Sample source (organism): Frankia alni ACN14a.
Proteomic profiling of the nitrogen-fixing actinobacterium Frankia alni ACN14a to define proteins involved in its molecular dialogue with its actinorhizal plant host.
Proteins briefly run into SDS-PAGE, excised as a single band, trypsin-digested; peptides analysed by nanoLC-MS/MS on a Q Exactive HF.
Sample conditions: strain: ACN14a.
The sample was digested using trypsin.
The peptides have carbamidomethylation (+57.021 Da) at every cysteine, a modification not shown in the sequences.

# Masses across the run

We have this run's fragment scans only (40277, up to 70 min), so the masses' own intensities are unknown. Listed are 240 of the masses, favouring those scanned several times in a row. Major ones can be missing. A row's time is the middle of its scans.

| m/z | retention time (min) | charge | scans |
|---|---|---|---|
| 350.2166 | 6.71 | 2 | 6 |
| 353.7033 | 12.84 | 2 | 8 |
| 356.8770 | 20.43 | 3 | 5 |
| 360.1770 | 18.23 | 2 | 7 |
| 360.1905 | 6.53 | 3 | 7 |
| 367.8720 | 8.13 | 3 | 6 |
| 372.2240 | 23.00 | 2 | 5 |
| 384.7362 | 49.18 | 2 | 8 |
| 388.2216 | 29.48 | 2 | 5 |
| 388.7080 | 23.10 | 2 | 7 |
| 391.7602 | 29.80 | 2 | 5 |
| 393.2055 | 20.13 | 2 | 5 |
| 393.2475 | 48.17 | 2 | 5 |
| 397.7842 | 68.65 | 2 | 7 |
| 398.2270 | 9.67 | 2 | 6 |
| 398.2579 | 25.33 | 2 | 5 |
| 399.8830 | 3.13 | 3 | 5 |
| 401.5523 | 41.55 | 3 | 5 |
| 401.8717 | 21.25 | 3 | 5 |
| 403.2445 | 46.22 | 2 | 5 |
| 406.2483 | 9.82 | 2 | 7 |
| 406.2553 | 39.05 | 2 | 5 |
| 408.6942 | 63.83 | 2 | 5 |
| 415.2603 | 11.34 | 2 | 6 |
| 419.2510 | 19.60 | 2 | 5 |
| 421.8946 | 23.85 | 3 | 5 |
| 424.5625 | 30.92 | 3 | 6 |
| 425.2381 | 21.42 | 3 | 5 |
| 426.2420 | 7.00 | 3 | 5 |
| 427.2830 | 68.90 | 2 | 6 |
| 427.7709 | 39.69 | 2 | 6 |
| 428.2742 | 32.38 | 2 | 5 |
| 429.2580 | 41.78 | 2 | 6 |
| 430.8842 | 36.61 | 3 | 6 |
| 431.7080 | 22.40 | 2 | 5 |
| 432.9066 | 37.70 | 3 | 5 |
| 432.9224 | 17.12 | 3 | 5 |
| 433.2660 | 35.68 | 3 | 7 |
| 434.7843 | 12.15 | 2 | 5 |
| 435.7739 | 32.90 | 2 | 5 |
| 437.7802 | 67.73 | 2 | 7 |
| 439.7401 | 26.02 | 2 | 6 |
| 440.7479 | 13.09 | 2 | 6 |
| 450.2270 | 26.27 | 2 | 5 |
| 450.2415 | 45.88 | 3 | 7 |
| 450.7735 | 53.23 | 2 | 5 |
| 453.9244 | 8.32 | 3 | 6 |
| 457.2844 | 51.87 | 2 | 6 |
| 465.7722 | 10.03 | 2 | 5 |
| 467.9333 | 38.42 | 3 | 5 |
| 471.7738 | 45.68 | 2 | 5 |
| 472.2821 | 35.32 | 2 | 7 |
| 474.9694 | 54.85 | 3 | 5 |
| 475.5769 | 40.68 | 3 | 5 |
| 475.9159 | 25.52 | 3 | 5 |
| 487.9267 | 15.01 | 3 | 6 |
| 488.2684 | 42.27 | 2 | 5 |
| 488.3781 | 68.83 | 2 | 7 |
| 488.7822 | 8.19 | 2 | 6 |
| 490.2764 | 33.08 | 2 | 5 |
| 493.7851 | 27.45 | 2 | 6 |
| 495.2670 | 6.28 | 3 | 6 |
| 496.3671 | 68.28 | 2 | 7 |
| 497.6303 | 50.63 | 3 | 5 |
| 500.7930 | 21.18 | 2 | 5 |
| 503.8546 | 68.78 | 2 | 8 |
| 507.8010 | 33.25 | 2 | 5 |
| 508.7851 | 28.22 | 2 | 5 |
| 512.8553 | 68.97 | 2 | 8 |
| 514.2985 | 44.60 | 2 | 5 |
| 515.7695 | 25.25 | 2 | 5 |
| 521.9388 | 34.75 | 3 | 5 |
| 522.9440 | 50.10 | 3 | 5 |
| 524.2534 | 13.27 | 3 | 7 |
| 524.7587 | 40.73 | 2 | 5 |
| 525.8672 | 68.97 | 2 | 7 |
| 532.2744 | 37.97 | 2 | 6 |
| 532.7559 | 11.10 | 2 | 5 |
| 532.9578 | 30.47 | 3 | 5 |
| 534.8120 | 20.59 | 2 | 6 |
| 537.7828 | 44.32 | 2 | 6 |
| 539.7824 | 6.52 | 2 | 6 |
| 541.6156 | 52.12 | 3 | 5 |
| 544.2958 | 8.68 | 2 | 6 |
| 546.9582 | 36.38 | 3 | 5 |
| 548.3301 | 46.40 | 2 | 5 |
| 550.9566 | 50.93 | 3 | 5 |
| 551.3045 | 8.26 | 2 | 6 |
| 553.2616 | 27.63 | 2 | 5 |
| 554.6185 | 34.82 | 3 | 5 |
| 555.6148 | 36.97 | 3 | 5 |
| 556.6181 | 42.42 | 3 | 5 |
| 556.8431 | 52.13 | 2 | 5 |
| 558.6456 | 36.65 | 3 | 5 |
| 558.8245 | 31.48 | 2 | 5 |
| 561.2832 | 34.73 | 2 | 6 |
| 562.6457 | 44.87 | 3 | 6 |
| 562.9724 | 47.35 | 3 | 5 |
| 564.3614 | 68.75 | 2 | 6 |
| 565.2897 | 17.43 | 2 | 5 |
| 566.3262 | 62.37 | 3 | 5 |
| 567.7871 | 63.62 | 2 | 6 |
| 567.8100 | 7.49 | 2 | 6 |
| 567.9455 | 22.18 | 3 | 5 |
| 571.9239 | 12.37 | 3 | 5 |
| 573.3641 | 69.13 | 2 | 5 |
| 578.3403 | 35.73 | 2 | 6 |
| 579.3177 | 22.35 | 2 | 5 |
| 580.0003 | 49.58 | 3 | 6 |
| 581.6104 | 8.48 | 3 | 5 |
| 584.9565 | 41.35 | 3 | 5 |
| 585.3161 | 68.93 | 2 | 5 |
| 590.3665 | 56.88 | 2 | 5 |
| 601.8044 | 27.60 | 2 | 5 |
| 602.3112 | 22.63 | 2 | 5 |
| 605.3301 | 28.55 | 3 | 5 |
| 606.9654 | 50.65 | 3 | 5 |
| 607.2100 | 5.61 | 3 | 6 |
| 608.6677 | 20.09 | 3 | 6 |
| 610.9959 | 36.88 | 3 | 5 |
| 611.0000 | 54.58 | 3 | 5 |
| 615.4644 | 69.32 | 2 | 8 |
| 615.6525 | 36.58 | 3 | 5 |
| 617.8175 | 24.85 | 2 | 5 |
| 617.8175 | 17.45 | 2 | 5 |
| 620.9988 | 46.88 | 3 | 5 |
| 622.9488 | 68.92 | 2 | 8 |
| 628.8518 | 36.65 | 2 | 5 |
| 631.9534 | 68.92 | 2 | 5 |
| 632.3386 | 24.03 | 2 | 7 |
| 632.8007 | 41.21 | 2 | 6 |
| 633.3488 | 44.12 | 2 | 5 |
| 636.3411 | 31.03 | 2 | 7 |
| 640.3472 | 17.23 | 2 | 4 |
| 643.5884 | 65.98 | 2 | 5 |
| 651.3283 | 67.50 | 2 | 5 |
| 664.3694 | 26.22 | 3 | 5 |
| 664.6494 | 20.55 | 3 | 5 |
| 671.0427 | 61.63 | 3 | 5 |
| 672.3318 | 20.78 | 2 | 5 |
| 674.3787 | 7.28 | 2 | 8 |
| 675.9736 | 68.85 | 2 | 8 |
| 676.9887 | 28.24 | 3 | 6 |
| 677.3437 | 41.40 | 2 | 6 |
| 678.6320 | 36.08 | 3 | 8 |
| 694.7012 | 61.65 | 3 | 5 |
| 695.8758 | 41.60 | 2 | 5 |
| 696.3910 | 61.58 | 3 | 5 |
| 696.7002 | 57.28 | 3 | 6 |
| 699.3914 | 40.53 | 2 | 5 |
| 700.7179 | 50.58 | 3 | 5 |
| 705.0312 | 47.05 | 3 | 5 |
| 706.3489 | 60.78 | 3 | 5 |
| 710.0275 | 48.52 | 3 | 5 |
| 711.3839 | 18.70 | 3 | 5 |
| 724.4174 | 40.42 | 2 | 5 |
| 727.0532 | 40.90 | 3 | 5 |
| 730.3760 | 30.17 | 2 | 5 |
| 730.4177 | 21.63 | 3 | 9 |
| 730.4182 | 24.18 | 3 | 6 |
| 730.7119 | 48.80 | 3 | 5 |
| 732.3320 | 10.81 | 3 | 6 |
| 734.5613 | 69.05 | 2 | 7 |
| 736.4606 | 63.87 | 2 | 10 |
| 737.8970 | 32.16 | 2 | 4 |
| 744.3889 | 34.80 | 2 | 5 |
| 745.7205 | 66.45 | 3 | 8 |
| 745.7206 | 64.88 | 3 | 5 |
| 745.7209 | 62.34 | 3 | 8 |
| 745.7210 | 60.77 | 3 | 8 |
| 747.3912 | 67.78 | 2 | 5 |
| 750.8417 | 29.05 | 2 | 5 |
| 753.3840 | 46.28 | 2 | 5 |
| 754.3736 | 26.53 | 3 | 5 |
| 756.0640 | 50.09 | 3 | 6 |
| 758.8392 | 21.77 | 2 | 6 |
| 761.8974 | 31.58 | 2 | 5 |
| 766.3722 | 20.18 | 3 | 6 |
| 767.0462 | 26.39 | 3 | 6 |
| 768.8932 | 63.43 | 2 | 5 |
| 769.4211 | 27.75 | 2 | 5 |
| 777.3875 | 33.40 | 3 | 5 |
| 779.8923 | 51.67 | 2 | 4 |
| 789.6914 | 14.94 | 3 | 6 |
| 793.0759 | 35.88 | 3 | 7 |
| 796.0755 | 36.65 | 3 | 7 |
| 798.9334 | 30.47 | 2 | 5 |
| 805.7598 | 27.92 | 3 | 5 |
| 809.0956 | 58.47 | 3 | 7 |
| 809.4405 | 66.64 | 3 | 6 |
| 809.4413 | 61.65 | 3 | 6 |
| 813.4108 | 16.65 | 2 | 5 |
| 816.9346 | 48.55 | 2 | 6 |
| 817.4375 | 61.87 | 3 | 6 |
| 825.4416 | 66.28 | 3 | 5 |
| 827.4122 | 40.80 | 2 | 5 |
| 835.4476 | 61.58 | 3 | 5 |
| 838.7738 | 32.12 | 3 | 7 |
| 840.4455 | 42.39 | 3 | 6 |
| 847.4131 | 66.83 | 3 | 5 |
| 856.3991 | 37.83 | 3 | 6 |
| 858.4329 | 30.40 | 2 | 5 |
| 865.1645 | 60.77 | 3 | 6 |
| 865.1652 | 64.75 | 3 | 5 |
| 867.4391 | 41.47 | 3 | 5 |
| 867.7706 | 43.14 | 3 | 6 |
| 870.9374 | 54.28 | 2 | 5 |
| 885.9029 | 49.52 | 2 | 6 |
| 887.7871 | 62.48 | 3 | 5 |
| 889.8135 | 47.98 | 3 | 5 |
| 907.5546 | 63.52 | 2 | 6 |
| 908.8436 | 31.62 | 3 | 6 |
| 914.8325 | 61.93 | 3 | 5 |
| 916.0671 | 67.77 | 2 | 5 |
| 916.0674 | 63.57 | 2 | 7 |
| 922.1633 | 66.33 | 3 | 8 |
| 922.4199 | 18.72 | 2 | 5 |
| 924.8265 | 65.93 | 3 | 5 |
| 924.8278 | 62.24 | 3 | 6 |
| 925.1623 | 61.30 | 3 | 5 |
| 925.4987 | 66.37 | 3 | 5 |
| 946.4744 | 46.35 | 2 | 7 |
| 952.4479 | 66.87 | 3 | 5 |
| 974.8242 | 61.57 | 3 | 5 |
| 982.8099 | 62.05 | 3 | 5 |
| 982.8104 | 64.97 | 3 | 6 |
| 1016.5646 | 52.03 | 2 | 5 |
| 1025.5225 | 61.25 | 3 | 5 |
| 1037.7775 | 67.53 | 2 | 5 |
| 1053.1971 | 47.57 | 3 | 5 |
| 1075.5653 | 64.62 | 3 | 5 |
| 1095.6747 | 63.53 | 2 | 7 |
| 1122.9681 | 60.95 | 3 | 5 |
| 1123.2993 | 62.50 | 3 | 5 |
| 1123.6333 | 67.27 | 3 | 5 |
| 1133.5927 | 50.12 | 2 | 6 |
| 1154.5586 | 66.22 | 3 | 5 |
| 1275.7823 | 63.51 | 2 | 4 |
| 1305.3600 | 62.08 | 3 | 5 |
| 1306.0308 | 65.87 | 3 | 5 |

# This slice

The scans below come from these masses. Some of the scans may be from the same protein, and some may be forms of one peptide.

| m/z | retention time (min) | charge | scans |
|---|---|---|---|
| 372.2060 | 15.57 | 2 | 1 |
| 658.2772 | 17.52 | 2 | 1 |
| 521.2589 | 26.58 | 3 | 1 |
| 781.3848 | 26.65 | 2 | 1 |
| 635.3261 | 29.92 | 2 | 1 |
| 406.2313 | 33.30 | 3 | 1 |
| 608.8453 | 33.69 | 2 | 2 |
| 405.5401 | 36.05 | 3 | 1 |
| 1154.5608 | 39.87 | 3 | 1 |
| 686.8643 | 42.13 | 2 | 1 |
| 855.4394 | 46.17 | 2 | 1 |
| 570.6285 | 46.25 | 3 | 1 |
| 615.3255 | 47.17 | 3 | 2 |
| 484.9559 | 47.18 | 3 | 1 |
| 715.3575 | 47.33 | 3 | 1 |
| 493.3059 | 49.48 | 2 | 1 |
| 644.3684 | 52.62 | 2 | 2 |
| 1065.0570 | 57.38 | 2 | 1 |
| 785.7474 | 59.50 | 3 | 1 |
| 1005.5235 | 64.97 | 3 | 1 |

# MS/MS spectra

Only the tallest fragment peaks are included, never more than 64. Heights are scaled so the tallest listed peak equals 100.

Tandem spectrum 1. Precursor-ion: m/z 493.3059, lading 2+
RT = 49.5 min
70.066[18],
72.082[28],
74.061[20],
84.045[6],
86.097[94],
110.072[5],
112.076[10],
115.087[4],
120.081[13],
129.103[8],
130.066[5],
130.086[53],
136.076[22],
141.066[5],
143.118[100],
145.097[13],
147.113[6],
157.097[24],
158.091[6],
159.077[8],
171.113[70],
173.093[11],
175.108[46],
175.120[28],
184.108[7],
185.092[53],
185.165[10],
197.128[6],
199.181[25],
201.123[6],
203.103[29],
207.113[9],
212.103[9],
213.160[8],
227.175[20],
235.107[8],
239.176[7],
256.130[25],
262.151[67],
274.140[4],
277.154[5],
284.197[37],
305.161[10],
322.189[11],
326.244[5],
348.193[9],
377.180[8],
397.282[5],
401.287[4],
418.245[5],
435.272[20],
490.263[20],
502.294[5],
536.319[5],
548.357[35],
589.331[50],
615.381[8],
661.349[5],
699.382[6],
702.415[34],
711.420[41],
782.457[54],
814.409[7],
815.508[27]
Interpreted peaks: imm. V at 72.082, imm. L/I at 86.097, a2 at 143.118, y1-NH3 at 158.091, b2 at 171.113, y1 at 175.120, int(VL-CO) at 185.165, int(LL-CO) at 199.181, int(VL) at 213.160, int(LL) at 227.175, y2 at 262.151, b3 at 284.197, int(VLL) at 326.244, y3 at 377.180, b4 at 397.282, y4 at 490.263, y5 at 589.331, y6 at 702.415
Top candidate: AVLLVLDSR
Match confidence: 99%
Other possibilities: none
Probable second peptide in the scan: TTAYLLFR [z=2] - b2 at 203.103, b3 at 274.140, y2 at 322.189, y3 at 435.272, y4 at 548.357, y5 at 711.420, y6 at 782.457

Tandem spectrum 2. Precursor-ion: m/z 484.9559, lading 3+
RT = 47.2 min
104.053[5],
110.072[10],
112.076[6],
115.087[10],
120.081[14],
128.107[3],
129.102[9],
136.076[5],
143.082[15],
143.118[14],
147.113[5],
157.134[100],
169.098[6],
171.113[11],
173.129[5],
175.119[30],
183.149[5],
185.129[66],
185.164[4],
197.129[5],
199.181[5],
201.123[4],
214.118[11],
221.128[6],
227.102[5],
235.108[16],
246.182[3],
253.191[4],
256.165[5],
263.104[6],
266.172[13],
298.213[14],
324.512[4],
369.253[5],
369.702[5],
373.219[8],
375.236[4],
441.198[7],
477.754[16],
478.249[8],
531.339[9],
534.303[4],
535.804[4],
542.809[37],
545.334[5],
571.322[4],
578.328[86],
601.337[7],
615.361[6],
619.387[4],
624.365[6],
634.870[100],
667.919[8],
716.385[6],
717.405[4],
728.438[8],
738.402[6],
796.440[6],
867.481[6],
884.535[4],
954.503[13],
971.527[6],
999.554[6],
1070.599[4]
Interpreted peaks: a2 at 157.134, int(VT-CO) at 173.129, y1 at 175.119, b2 at 185.129, int(VT) at 201.123, int(PE) at 227.102, y4²⁺ at 266.172, b3 at 298.213, b4 at 369.253, y6²⁺ at 373.219, y3 at 375.236, int(PEVD) at 441.198, y8-NH3²⁺ at 477.754, y4 at 531.339, y9²⁺ at 542.809, y10²⁺ at 578.328, y11²⁺ at 634.870, y8-NH3 at 954.503, y8 at 971.527
Top candidate: ALLALPEVDRVTR
Match confidence: 99%
Other possibilities: none

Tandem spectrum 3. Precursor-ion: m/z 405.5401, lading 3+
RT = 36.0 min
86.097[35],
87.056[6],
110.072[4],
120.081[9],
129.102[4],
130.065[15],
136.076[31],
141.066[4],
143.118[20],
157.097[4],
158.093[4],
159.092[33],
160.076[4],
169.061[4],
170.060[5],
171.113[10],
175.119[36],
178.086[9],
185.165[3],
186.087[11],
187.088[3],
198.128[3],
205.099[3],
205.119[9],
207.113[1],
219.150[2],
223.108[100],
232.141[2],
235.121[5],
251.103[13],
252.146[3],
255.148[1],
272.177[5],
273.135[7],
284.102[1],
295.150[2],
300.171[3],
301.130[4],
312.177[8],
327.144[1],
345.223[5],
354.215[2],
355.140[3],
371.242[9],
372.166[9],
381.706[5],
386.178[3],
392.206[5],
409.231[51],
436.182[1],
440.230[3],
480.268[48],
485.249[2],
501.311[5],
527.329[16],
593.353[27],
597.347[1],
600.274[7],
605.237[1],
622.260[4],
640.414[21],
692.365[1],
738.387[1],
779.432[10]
Interpreted peaks: imm. L/I at 86.097, imm. N at 87.056, imm. H at 110.072, imm. Y at 136.076, y1-NH3 at 158.093, imm. W at 159.092, y1 at 175.119, int(AN) at 186.087, y3²⁺ at 205.119, a2 at 223.108, int(PH) at 235.121, b2 at 251.103, int(WL-CO) at 272.177, int(NW-CO) at 273.135, y2-NH3 at 295.150, int(WL) at 300.171, int(NW) at 301.130, y2 at 312.177, int(ANW) at 372.166, y6-NH3²⁺ at 381.706, y3-NH3 at 392.206, y3 at 409.231, b4 at 436.182, y4 at 480.268, int(ANWL) at 485.249, y5 at 593.353, b5-NH3 at 605.237, b5 at 622.260, y6 at 779.432
Top candidate: SYANWLAPHR
Match confidence: 99%
Other possibilities: none

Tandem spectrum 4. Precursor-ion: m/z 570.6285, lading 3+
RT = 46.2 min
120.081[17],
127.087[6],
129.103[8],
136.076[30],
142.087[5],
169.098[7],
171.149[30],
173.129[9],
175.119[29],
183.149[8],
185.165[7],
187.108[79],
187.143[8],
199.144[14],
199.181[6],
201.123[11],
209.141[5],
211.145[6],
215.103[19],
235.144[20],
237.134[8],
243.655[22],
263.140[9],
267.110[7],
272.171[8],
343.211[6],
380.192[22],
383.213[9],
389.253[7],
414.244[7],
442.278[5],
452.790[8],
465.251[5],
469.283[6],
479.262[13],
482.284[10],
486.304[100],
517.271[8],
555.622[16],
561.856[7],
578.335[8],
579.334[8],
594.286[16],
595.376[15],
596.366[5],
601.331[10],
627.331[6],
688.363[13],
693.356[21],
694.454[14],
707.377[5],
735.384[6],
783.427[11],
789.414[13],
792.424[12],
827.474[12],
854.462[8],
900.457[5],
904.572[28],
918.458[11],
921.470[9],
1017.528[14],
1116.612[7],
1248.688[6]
Interpreted peaks: int(VV-CO) at 171.149, y1 at 175.119, a2 at 187.108, int(VV) at 199.144, int(HV-CO) at 209.141, b2 at 215.103, y4-NH3²⁺ at 235.144, int(HV) at 237.134, y4²⁺ at 243.655, int(EH) at 267.110, int(LEH) at 380.192, y3 at 389.253, y4-NH3 at 469.283, int(VLEH) at 479.262, y4 at 486.304, b5 at 594.286, y5 at 601.331, y11²⁺ at 627.331, y6 at 688.363, b6 at 693.356, y7 at 789.414, b7 at 792.424, y8-H2O at 900.457, y8 at 918.458, b8 at 921.470, y9 at 1017.528
Top candidate: DVLEHVVETSDPTLR
Match confidence: 99%
Other possibilities: none

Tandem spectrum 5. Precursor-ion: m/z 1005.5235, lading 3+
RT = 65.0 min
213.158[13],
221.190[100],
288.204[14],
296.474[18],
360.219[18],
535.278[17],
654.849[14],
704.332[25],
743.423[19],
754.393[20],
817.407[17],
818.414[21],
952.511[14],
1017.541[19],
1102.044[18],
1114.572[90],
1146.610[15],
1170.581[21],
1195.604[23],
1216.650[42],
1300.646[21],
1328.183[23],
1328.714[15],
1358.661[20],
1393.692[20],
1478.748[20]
Interpreted peaks: none
Top candidate: no peptide assigned

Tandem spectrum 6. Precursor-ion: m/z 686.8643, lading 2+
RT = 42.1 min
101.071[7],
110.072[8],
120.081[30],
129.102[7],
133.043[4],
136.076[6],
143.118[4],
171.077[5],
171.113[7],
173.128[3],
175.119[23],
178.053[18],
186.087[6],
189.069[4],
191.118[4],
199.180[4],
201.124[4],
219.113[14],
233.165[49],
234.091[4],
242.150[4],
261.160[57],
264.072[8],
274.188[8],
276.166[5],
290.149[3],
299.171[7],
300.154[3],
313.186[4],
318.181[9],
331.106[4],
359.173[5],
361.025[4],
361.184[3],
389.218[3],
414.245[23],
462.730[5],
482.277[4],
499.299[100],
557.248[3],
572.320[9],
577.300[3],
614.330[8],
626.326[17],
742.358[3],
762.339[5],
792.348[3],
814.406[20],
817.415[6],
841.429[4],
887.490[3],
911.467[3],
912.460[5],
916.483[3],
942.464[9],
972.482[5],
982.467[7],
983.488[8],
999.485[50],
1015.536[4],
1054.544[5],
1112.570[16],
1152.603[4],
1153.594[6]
Interpreted peaks: imm. Q at 101.071, imm. F at 120.081, int(IG-CO) at 143.118, int(IG) at 171.113, y1 at 175.119, int(GQ) at 186.087, a2 at 233.165, b2 at 261.160, y2 at 274.188, int(IGQ) at 299.171, y8-H2O²⁺ at 462.730, y4-NH3 at 482.277, y4 at 499.299, y5 at 614.330, y7 at 814.406, y8 at 942.464, y9-NH3 at 982.467, y9 at 999.485, y10 at 1112.570
Top candidate: FLIGQEADPQVR
Match confidence: 99%
Other possibilities: none

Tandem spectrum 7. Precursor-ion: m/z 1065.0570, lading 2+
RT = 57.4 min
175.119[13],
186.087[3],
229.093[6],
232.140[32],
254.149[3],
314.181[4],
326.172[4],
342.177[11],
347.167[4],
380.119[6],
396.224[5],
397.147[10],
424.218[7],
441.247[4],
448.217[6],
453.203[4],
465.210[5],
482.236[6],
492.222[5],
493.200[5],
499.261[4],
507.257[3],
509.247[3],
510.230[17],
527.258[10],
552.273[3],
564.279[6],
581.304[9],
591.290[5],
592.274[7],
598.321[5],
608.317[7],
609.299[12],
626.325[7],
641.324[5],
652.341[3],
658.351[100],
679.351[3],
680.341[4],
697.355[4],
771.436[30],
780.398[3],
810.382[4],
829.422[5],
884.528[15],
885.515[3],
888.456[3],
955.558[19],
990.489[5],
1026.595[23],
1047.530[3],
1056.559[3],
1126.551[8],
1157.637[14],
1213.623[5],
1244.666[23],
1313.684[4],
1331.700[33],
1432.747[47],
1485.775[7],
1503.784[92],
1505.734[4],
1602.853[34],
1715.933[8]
Interpreted peaks: y1 at 175.119, b2 at 186.087, int(GGN) at 229.093, y2 at 232.140, int(GGNL) at 342.177, y3 at 347.167, b5-NH3 at 397.147, y4 at 448.217, a6 at 499.261, b6-H2O at 509.247, b6-NH3 at 510.230, b6 at 527.258, b7-H2O at 608.317, b7-NH3 at 609.299, b7 at 626.325, y6-NH3 at 641.324, y6 at 658.351, b8-H2O at 679.351, b8-NH3 at 680.341, y7 at 771.436, b9-H2O at 780.398, y8 at 884.528, y9 at 955.558, y10 at 1026.595, y11 at 1157.637, y12 at 1244.666, y13-H2O at 1313.684, y13 at 1331.700, y14 at 1432.747, y15-H2O at 1485.775, y15 at 1503.784, y16 at 1602.853, y17 at 1715.933
Top candidate: GQGGNLVATSSMAALLPLTDGR
Match confidence: 99%
Other possibilities: none

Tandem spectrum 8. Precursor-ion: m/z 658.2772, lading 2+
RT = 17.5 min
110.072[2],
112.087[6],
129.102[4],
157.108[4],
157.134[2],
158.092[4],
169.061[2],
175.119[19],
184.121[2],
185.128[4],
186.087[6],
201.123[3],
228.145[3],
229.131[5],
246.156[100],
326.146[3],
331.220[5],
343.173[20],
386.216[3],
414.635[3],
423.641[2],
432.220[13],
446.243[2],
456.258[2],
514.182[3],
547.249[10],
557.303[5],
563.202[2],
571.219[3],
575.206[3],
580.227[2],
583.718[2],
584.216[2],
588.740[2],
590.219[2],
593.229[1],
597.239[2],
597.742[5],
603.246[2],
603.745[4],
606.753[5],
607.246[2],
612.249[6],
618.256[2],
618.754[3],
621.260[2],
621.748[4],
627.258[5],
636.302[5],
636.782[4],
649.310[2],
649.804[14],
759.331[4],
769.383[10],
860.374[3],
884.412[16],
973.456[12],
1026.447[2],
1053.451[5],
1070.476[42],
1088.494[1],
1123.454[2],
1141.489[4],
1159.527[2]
Interpreted peaks: none
Top candidate: not identified
Part of the spectrum fits: RADLTPDDADAR [z=2] - y1 at 175.119, b2 at 228.145, y2 at 246.156, b3 at 343.173, y4 at 432.220, b4 at 456.258, y5 at 547.249, b5 at 557.303, y7 at 759.331, b7 at 769.383, y8 at 860.374, b8 at 884.412, y9 at 973.456, b10 at 1070.476, y11 at 1159.527

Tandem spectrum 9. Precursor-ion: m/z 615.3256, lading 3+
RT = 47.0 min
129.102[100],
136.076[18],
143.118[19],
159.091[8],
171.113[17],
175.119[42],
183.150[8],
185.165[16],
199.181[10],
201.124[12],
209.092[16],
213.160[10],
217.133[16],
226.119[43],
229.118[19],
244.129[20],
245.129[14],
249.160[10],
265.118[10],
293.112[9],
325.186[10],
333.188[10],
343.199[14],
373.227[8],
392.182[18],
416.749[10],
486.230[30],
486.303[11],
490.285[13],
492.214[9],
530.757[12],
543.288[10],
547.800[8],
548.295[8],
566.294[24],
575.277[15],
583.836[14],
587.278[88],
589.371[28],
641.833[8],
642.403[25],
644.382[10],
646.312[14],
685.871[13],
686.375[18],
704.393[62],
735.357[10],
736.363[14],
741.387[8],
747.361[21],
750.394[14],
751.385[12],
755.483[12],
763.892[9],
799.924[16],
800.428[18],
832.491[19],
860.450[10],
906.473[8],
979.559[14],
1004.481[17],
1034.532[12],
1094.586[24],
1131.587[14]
Interpreted peaks: none
Top candidate: unidentified
Part of the spectrum fits: DKVEYIDFKDTSLLR [z=3] - y1 at 175.119, b2 at 244.129, b3 at 343.199, y5 at 589.371, y6 at 704.393, y7 at 832.491, y8 at 979.559, y9 at 1094.586

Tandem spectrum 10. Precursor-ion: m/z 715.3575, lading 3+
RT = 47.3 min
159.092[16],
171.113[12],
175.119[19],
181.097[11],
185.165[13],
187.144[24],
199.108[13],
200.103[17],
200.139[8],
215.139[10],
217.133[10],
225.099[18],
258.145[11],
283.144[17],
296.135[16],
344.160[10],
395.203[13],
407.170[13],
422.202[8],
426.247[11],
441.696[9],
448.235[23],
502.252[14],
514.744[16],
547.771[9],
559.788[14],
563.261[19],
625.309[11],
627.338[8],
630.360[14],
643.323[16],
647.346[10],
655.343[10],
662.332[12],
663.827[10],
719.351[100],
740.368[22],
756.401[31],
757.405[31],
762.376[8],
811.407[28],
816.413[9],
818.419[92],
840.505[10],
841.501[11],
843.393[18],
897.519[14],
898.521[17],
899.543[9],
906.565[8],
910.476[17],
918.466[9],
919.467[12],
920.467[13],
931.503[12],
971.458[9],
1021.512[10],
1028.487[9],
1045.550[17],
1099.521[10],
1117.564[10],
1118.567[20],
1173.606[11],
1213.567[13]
Interpreted peaks: int(AV) at 171.113, y1 at 175.119, b2 at 225.099, b3 at 296.135, b4 at 395.203, b8²⁺ at 422.202, y3 at 448.235, b10²⁺ at 514.744, y4 at 563.261, b6-H2O at 625.309, b6 at 643.323, y5 at 662.332, b13²⁺ at 663.827, y6 at 719.351, y7 at 818.419, b8 at 843.393, y8 at 931.503, b9 at 971.458, b10 at 1028.487, y9 at 1045.550, b11 at 1099.521, y11 at 1173.606, b12 at 1213.567
Top candidate: SHAVTFAEQGANIVGVDICR
Match confidence: 99%
Other possibilities: none

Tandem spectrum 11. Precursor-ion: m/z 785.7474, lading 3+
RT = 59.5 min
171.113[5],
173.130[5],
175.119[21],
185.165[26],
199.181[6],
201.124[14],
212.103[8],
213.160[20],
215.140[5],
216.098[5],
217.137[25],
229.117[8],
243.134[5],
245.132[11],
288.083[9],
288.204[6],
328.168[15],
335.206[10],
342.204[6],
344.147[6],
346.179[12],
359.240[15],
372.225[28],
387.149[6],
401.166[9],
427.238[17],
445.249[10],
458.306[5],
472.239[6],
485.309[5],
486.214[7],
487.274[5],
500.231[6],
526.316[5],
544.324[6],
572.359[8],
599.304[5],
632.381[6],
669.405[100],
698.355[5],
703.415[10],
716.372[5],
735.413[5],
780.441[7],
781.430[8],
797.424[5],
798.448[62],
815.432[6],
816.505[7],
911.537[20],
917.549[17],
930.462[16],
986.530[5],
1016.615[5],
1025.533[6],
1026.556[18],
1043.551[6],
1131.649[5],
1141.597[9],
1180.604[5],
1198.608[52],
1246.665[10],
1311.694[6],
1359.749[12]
Interpreted peaks: int(IG) at 171.113, int(TV-CO) at 173.130, y1 at 175.119, int(TV) at 201.124, int(PN) at 212.103, int(IT) at 215.140, a2 at 217.137, int(DL) at 229.117, int(IE) at 243.134, b2 at 245.132, int(GDD) at 288.083, y2 at 288.204, b3-H2O at 328.168, y6²⁺ at 335.206, int(DLI) at 342.204, int(DDI) at 344.147, b3 at 346.179, y3 at 359.240, int(GDVD) at 387.149, int(IGDD) at 401.166, b4-H2O at 427.238, b4 at 445.249, y4 at 458.306, b5 at 544.324, y5 at 572.359, y6 at 669.405, b7-H2O at 698.355, b7 at 716.372, y7-H2O at 780.441, y7-NH3 at 781.430, b8-H2O at 797.424, y7 at 798.448, b8 at 815.432, y8 at 911.537, b9 at 930.462, b10-H2O at 1025.533, y9 at 1026.556, b10 at 1043.551, y10 at 1141.597, y11-H2O at 1180.604, y11 at 1198.608, y12 at 1311.694
Top candidate: MITVVGDVDLIGDDIEPNVALR via the M+1 peak
Match confidence: 99%
Other possibilities: none

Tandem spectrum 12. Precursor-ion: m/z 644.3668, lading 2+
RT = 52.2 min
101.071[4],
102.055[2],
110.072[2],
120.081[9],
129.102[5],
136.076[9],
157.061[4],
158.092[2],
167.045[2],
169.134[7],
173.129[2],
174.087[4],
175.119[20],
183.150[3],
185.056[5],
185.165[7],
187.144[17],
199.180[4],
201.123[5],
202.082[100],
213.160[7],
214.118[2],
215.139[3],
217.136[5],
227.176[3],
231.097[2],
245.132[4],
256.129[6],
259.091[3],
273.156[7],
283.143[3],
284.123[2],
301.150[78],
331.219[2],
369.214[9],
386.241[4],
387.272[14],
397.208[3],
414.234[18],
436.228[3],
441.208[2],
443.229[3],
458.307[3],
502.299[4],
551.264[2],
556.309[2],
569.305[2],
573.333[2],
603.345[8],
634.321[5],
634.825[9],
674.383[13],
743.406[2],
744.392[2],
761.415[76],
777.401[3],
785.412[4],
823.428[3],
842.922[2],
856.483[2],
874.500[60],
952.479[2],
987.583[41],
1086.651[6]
Interpreted peaks: y1-NH3 at 158.092, int(IS-CO) at 173.129, a2 at 174.087, y1 at 175.119, b2-NH3 at 185.056, int(VL-CO) at 185.165, int(LI-CO) at 199.180, int(IS) at 201.123, b2 at 202.082, int(VL) at 213.160, int(NV) at 214.118, int(LI) at 227.176, a3 at 273.156, b3-H2O at 283.143, b3-NH3 at 284.123, b3 at 301.150, a4 at 386.241, y3 at 387.272, b4-NH3 at 397.208, b4 at 414.234, y4 at 502.299, y5 at 603.345, y6 at 674.383, y7-H2O at 743.406, y7-NH3 at 744.392, y7 at 761.415, y8-H2O at 856.483, y8 at 874.500, y9 at 987.583, y10 at 1086.651
Top candidate: SNVLISATDLVR
Match confidence: 99%
Other possibilities: none

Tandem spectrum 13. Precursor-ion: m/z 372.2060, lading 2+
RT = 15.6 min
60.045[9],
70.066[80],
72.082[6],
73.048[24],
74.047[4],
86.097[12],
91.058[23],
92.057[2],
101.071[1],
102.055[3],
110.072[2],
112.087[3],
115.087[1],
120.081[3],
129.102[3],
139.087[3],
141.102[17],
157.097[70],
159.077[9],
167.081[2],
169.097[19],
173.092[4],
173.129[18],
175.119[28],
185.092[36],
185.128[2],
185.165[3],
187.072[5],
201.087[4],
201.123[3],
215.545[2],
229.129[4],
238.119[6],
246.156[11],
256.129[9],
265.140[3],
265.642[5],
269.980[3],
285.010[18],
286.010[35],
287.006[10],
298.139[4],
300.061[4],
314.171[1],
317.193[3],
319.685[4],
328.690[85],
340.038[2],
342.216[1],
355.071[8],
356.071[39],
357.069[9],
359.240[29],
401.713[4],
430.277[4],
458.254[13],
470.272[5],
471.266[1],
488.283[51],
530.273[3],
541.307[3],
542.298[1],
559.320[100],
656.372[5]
Interpreted peaks: a1 at 60.045, imm. P at 70.066, imm. L/I at 86.097, imm. E at 102.055, imm. R-NH3 at 112.087, int(PA-CO) at 141.102, a2 at 157.097, b2-H2O at 167.081, int(PA) at 169.097, int(AE-CO) at 173.092, y1 at 175.119, b2 at 185.092, int(LA) at 185.128, int(AE) at 201.087, y2-NH3 at 229.129, b3-H2O at 238.119, y2 at 246.156, b3 at 256.129, int(PAE) at 298.139, int(AEL) at 314.171, y6-H2O²⁺ at 319.685, y6²⁺ at 328.690, y3-NH3 at 342.216, y3 at 359.240, y4-H2O at 470.272, y4 at 488.283, y5-H2O at 541.307, y5-NH3 at 542.298, y5 at 559.320, y6 at 656.372
Top candidate: SPAELAR
Match confidence: 99%
Other possibilities: none

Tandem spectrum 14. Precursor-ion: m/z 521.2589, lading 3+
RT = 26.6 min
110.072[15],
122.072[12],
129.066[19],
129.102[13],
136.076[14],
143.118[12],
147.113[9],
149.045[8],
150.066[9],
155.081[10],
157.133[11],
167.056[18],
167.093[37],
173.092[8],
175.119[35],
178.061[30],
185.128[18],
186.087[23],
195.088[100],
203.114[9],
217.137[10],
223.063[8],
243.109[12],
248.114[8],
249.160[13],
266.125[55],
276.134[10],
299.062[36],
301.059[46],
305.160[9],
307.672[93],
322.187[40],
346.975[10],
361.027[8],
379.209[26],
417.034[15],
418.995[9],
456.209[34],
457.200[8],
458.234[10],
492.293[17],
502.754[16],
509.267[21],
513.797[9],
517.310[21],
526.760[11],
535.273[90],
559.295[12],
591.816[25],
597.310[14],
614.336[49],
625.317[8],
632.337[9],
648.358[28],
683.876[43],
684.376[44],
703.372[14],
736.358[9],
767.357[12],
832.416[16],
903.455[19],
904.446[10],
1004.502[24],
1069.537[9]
Interpreted peaks: b2 at 129.066, y1-H2O at 129.102, y1 at 147.113, b3 at 186.087, int(GGQ) at 243.109, y9²⁺ at 502.754, y4 at 517.310, y10²⁺ at 559.295, y5 at 632.337, y6 at 703.372, y7 at 832.416, y8 at 903.455, y9 at 1004.502
Top candidate: AGGQMLTAEADVRDK
Match confidence: 99%
Other possibilities: none
Probable second peptide in the scan: GHALLPGVSDPERGR [z=3] - y1 at 175.119, b2 at 195.088, b3 at 266.125, b4 at 379.209, b5 at 492.293, y5 at 614.336, y10 at 1069.537

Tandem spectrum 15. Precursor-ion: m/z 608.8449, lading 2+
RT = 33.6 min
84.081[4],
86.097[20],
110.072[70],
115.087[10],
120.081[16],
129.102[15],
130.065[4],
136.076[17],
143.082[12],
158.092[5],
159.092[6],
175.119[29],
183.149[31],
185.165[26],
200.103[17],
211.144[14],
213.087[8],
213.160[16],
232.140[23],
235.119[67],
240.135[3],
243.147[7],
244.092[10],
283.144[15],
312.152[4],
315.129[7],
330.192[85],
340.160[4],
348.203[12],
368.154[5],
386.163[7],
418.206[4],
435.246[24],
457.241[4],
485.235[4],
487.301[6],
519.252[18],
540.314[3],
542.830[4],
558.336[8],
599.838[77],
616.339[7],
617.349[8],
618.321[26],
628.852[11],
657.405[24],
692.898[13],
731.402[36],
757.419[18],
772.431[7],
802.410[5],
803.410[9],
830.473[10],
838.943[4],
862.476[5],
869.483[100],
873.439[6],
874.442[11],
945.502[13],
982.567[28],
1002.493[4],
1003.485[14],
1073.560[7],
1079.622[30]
Interpreted peaks: imm. L/I at 86.097, imm. H at 110.072, int(AA-CO) at 115.087, int(AA) at 143.082, y1-NH3 at 158.092, y1 at 175.119, int(PL-CO) at 183.149, int(PL) at 211.144, int(PD) at 213.087, b2 at 235.119, b3-H2O at 330.192, b3 at 348.203, y8²⁺ at 435.246, y4 at 487.301, y10²⁺ at 540.314, y5 at 558.336, prec-H2O²⁺ at 599.838, y6 at 657.405, y7 at 772.431, y8 at 869.483, y9 at 982.567, y10 at 1079.622
Top candidate: HPLPDVAALQR
Match confidence: 99%
Other possibilities: none

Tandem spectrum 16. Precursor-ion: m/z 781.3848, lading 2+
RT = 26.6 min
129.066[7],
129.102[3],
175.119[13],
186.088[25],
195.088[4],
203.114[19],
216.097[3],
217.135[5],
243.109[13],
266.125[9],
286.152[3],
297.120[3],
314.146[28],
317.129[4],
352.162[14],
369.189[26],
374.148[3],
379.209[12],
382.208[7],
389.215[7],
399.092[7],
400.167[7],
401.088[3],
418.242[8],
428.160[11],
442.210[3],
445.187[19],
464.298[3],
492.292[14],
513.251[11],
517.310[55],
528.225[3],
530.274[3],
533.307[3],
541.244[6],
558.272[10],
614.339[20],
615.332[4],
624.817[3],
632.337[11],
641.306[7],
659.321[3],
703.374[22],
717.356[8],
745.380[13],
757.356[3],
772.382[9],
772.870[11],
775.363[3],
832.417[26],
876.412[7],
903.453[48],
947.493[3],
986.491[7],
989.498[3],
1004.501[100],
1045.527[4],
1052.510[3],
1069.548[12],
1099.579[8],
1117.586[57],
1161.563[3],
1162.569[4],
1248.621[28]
The same neutral mass as scan 14, in a different charge state and at about the same time. The peaks in common include scan 14's b2, b3, y4, y5, y6, y7, y8 and y9.
Interpreted peaks: b2 at 129.066, y1-H2O at 129.102, b3 at 186.088, int(GGQ) at 243.109, a4 at 286.152, b4-NH3 at 297.120, b4 at 314.146, int(GQM) at 317.129, int(GGQM) at 374.148, y3 at 418.242, b5-NH3 at 428.160, b5 at 445.187, y4 at 517.310, a6 at 530.274, b6-NH3 at 541.244, b6 at 558.272, y11²⁺ at 624.817, y5 at 632.337, b7-H2O at 641.306, b7 at 659.321, y6 at 703.374, y13²⁺ at 717.356, prec-H2O²⁺ at 772.382, prec-NH3²⁺ at 772.870, y7 at 832.417, y8 at 903.453, y9-H2O at 986.491, y9 at 1004.501, y10-H2O at 1099.579, y10 at 1117.586, y11 at 1248.621
Top candidate: AGGQMLTAEADVRDK
Match confidence: 99%
Other possibilities: none

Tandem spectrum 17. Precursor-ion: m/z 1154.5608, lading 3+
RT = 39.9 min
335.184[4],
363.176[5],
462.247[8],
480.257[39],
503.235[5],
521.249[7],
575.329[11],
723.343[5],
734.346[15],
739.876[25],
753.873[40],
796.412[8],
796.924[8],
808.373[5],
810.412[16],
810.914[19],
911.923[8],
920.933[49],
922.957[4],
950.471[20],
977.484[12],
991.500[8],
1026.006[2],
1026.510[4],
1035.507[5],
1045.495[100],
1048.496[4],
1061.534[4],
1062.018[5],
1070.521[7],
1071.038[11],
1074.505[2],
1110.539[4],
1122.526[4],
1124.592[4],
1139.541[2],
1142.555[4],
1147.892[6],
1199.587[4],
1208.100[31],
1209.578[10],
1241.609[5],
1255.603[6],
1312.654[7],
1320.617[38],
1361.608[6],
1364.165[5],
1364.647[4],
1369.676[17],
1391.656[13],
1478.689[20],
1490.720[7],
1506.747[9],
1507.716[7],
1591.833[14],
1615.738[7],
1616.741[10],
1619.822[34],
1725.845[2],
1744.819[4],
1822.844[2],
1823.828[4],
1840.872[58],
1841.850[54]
Interpreted peaks: int(PGAH) at 363.176, y4-H2O at 462.247, y4 at 480.257, int(PGAHSA) at 521.249, int(PVAGHI) at 575.329, y7 at 723.343, b6 at 734.346, b14²⁺ at 753.873, y16²⁺ at 808.373, b15²⁺ at 810.412, b15²⁺ 13C at 810.914, y19-H2O²⁺ at 911.923, y19²⁺ at 920.933, b18²⁺ at 922.957, y9 at 950.471, y20²⁺ at 977.484, b19²⁺ at 991.500, b20-H2O²⁺ at 1026.006, b20-NH3²⁺ at 1026.510, b9 at 1045.495, b21-H2O²⁺ at 1061.534, b21-NH3²⁺ at 1062.018, b21²⁺ at 1070.521, y22²⁺ at 1074.505, b22-NH3²⁺ at 1110.539, y11 at 1122.526, b10 at 1142.555, prec-H2O³⁺ at 1147.892, y25-NH3²⁺ at 1199.587, y25²⁺ at 1208.100, b11 at 1241.609, b25²⁺ at 1255.603, b12 at 1312.654, y13 at 1320.617, b13 at 1369.676, y14 at 1391.656, y15 at 1478.689, b30²⁺ at 1490.720, b14 at 1506.747, a15 at 1591.833, y16 at 1615.738, y16 13C at 1616.741, b15 at 1619.822, y19-H2O at 1822.844, y19-NH3 at 1823.828, y19 at 1840.872
Top candidate: YRGEVEPVDPVAGHIPGAHSAPTGDNLGADGTFR via the M+2 peak
Match confidence: 90%
Other possibilities: none

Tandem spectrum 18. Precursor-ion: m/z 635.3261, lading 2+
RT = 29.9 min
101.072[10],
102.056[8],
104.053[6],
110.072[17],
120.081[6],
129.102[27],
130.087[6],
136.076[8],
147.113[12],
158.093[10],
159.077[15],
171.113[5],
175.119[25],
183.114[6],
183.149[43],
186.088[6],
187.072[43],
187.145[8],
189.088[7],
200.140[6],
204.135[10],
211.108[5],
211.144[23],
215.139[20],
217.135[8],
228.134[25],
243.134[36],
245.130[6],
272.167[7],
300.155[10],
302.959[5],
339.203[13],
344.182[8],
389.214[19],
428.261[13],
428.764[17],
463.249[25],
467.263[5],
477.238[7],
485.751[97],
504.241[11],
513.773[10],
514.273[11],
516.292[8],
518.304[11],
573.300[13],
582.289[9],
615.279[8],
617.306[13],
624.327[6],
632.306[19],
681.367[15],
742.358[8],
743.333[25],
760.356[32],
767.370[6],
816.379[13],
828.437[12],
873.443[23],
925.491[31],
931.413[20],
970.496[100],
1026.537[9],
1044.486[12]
Interpreted peaks: imm. Q at 101.072, y1-H2O at 129.102, y1-NH3 at 130.087, y1 at 147.113, a2 at 159.077, int(IP-CO) at 183.149, int(GGA) at 186.088, b2 at 187.072, y2 at 204.135, int(IP) at 211.144, b3 at 300.155, int(PLQ) at 339.203, y5 at 389.214, int(PLQQ) at 467.263, y10-NH3²⁺ at 477.238, y10²⁺ at 485.751, y6 at 504.241, int(PLQQD) at 582.289, y7-NH3 at 615.279, y7 at 632.306, y8-NH3 at 743.333, y8 at 760.356, y9 at 873.443, y10 at 970.496
Top candidate: DAIPLQQDGGAGK
Match confidence: 99%
Other possibilities: none

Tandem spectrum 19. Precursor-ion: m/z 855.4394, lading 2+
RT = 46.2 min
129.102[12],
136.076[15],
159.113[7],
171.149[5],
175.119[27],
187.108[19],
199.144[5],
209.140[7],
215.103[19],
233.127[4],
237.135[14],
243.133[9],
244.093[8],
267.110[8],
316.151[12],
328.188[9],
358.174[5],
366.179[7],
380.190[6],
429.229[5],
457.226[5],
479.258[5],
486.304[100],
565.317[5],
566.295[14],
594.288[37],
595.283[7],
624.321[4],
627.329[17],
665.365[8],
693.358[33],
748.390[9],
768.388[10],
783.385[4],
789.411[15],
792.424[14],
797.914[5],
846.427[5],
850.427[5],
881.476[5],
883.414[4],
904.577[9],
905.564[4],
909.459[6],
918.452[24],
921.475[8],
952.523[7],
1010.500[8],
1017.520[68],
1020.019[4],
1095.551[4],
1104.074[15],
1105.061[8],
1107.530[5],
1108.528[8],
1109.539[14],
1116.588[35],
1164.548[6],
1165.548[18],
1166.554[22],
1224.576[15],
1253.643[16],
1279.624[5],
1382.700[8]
Same neutral mass as scan 4, at another charge and at about the same time. The peaks in common include that scan's b7, b8, y1, y4, y7, y8, y9 and y11²⁺.
Interpreted peaks: int(VV-CO) at 171.149, y1 at 175.119, a2 at 187.108, int(VV) at 199.144, int(HV-CO) at 209.140, b2 at 215.103, int(HV) at 237.135, int(LE) at 243.133, int(EH) at 267.110, b3 at 328.188, int(EHV) at 366.179, int(LEH) at 380.190, b4 at 457.226, int(VLEH) at 479.258, y4 at 486.304, a5 at 566.295, b5 at 594.288, y11²⁺ at 627.329, a6 at 665.365, b6 at 693.358, y13²⁺ at 748.390, b14²⁺ at 768.388, y7 at 789.411, b7 at 792.424, y14²⁺ at 797.914, prec-H2O²⁺ at 846.427, y8 at 918.452, b8 at 921.475, y9 at 1017.520, b10 at 1109.539, y10 at 1116.588, b11 at 1224.576, y11 at 1253.643, y12 at 1382.700
Top candidate: DVLEHVVETSDPTLR
Match confidence: 99%
Other possibilities: none

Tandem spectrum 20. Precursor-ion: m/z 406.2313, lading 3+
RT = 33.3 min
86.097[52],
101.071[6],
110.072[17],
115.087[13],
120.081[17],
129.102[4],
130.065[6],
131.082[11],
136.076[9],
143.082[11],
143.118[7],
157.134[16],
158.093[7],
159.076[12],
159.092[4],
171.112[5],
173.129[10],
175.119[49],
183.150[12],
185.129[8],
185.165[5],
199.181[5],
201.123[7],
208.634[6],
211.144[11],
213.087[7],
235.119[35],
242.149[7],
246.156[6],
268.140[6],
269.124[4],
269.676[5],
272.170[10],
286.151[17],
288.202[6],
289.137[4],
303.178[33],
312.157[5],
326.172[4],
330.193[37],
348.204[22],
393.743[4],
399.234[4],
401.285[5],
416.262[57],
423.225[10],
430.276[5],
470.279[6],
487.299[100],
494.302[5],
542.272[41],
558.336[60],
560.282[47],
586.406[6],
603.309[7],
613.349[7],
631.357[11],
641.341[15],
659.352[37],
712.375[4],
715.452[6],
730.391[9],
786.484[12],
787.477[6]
Same neutral mass as scan 15, at another charge and at about the same time. The peaks in common include that scan's b2, b3, y1, y4 and y5.
Interpreted peaks: imm. L/I at 86.097, imm. Q at 101.071, imm. H at 110.072, int(AA-CO) at 115.087, int(AA) at 143.082, int(VA-CO) at 143.118, int(AL-CO) at 157.134, y1-NH3 at 158.093, int(VA) at 171.112, y1 at 175.119, int(PL-CO) at 183.150, int(AL) at 185.129, y3²⁺ at 208.634, int(PL) at 211.144, int(PD) at 213.087, b2 at 235.119, int(LQ) at 242.149, y2-NH3 at 286.151, y2 at 303.178, int(PDV) at 312.157, int(LPD) at 326.172, b3-H2O at 330.193, b3 at 348.204, y3-NH3 at 399.234, y3 at 416.262, int(PLPD) at 423.225, y4 at 487.299, b5-H2O at 542.272, y5 at 558.336, b5 at 560.282, a6 at 631.357, b6-H2O at 641.341, b6 at 659.352, b7-H2O at 712.375, b7 at 730.391
Top candidate: HPLPDVAALQR
Match confidence: 99%
Other possibilities: none

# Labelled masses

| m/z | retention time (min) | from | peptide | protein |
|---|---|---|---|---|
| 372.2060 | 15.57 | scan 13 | SPAELAR | sseA |
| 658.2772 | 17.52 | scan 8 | no label | - |
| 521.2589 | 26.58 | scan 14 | AGGQMLTAEADVRDK | Short chain dehydrogenase (Q0RJW6) |
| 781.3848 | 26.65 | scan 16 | AGGQMLTAEADVRDK | Short chain dehydrogenase (Q0RJW6) |
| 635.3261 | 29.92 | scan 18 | DAIPLQQDGGAGK | Membrane transport protein (Cation efflux) (Q0RKQ0) |
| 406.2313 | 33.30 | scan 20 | HPLPDVAALQR | sseA |
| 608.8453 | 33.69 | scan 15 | HPLPDVAALQR | sseA |
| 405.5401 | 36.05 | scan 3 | SYANWLAPHR | Short chain dehydrogenase (Q0RJW6) |
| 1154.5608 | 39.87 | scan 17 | YRGEVEPVDPVAGHIPGAHSAPTGDNLGADGTFR via the M+2 peak | sseA |
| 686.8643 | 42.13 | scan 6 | FLIGQEADPQVR | Membrane transport protein (Cation efflux) (Q0RKQ0) |
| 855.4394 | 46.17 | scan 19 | DVLEHVVETSDPTLR | Membrane transport protein (Cation efflux) (Q0RKQ0) |
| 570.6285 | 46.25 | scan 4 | DVLEHVVETSDPTLR | Membrane transport protein (Cation efflux) (Q0RKQ0) |
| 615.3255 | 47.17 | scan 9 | no label | - |
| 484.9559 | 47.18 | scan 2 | ALLALPEVDRVTR | Membrane transport protein (Cation efflux) (Q0RKQ0) |
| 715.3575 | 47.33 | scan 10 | SHAVTFAEQGANIVGVDICR | Short chain dehydrogenase (Q0RJW6) |
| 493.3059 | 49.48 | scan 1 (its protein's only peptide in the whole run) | AVLLVLDSR | Uncharacterized protein (Q0RH40) (rests on one peptide) |
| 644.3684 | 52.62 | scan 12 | SNVLISATDLVR | sseA |
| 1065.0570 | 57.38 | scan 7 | GQGGNLVATSSMAALLPLTDGR | Short chain dehydrogenase (Q0RJW6) |
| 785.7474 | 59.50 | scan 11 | MITVVGDVDLIGDDIEPNVALR via the M+1 peak | Membrane transport protein (Cation efflux) (Q0RKQ0) |
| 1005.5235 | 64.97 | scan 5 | no label | - |

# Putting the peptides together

- Scans 2, 4, 6, 11, 18 and 19: 5 peptides of Membrane transport protein (Cation efflux) (FRAAL3261, Q0RKQ0). These scans cover residues 20-32, 176-190, 247-258, 264-276 and 286-307 of its 349 residues.
- Scans 3, 7, 10, 14 and 16: 4 peptides of Short chain dehydrogenase (FRAAL3551, Q0RJW6). These scans cover residues 13-32, 57-71, 137-158 and 177-186 of its 267 residues.
- Scans 12, 13, 15, 17 and 20: 4 peptides of 3-mercaptopyruvate sulfurtransferase (sseA, Q0REW6). These scans cover residues 2-13, 67-77 and 178-218 of its 280 residues.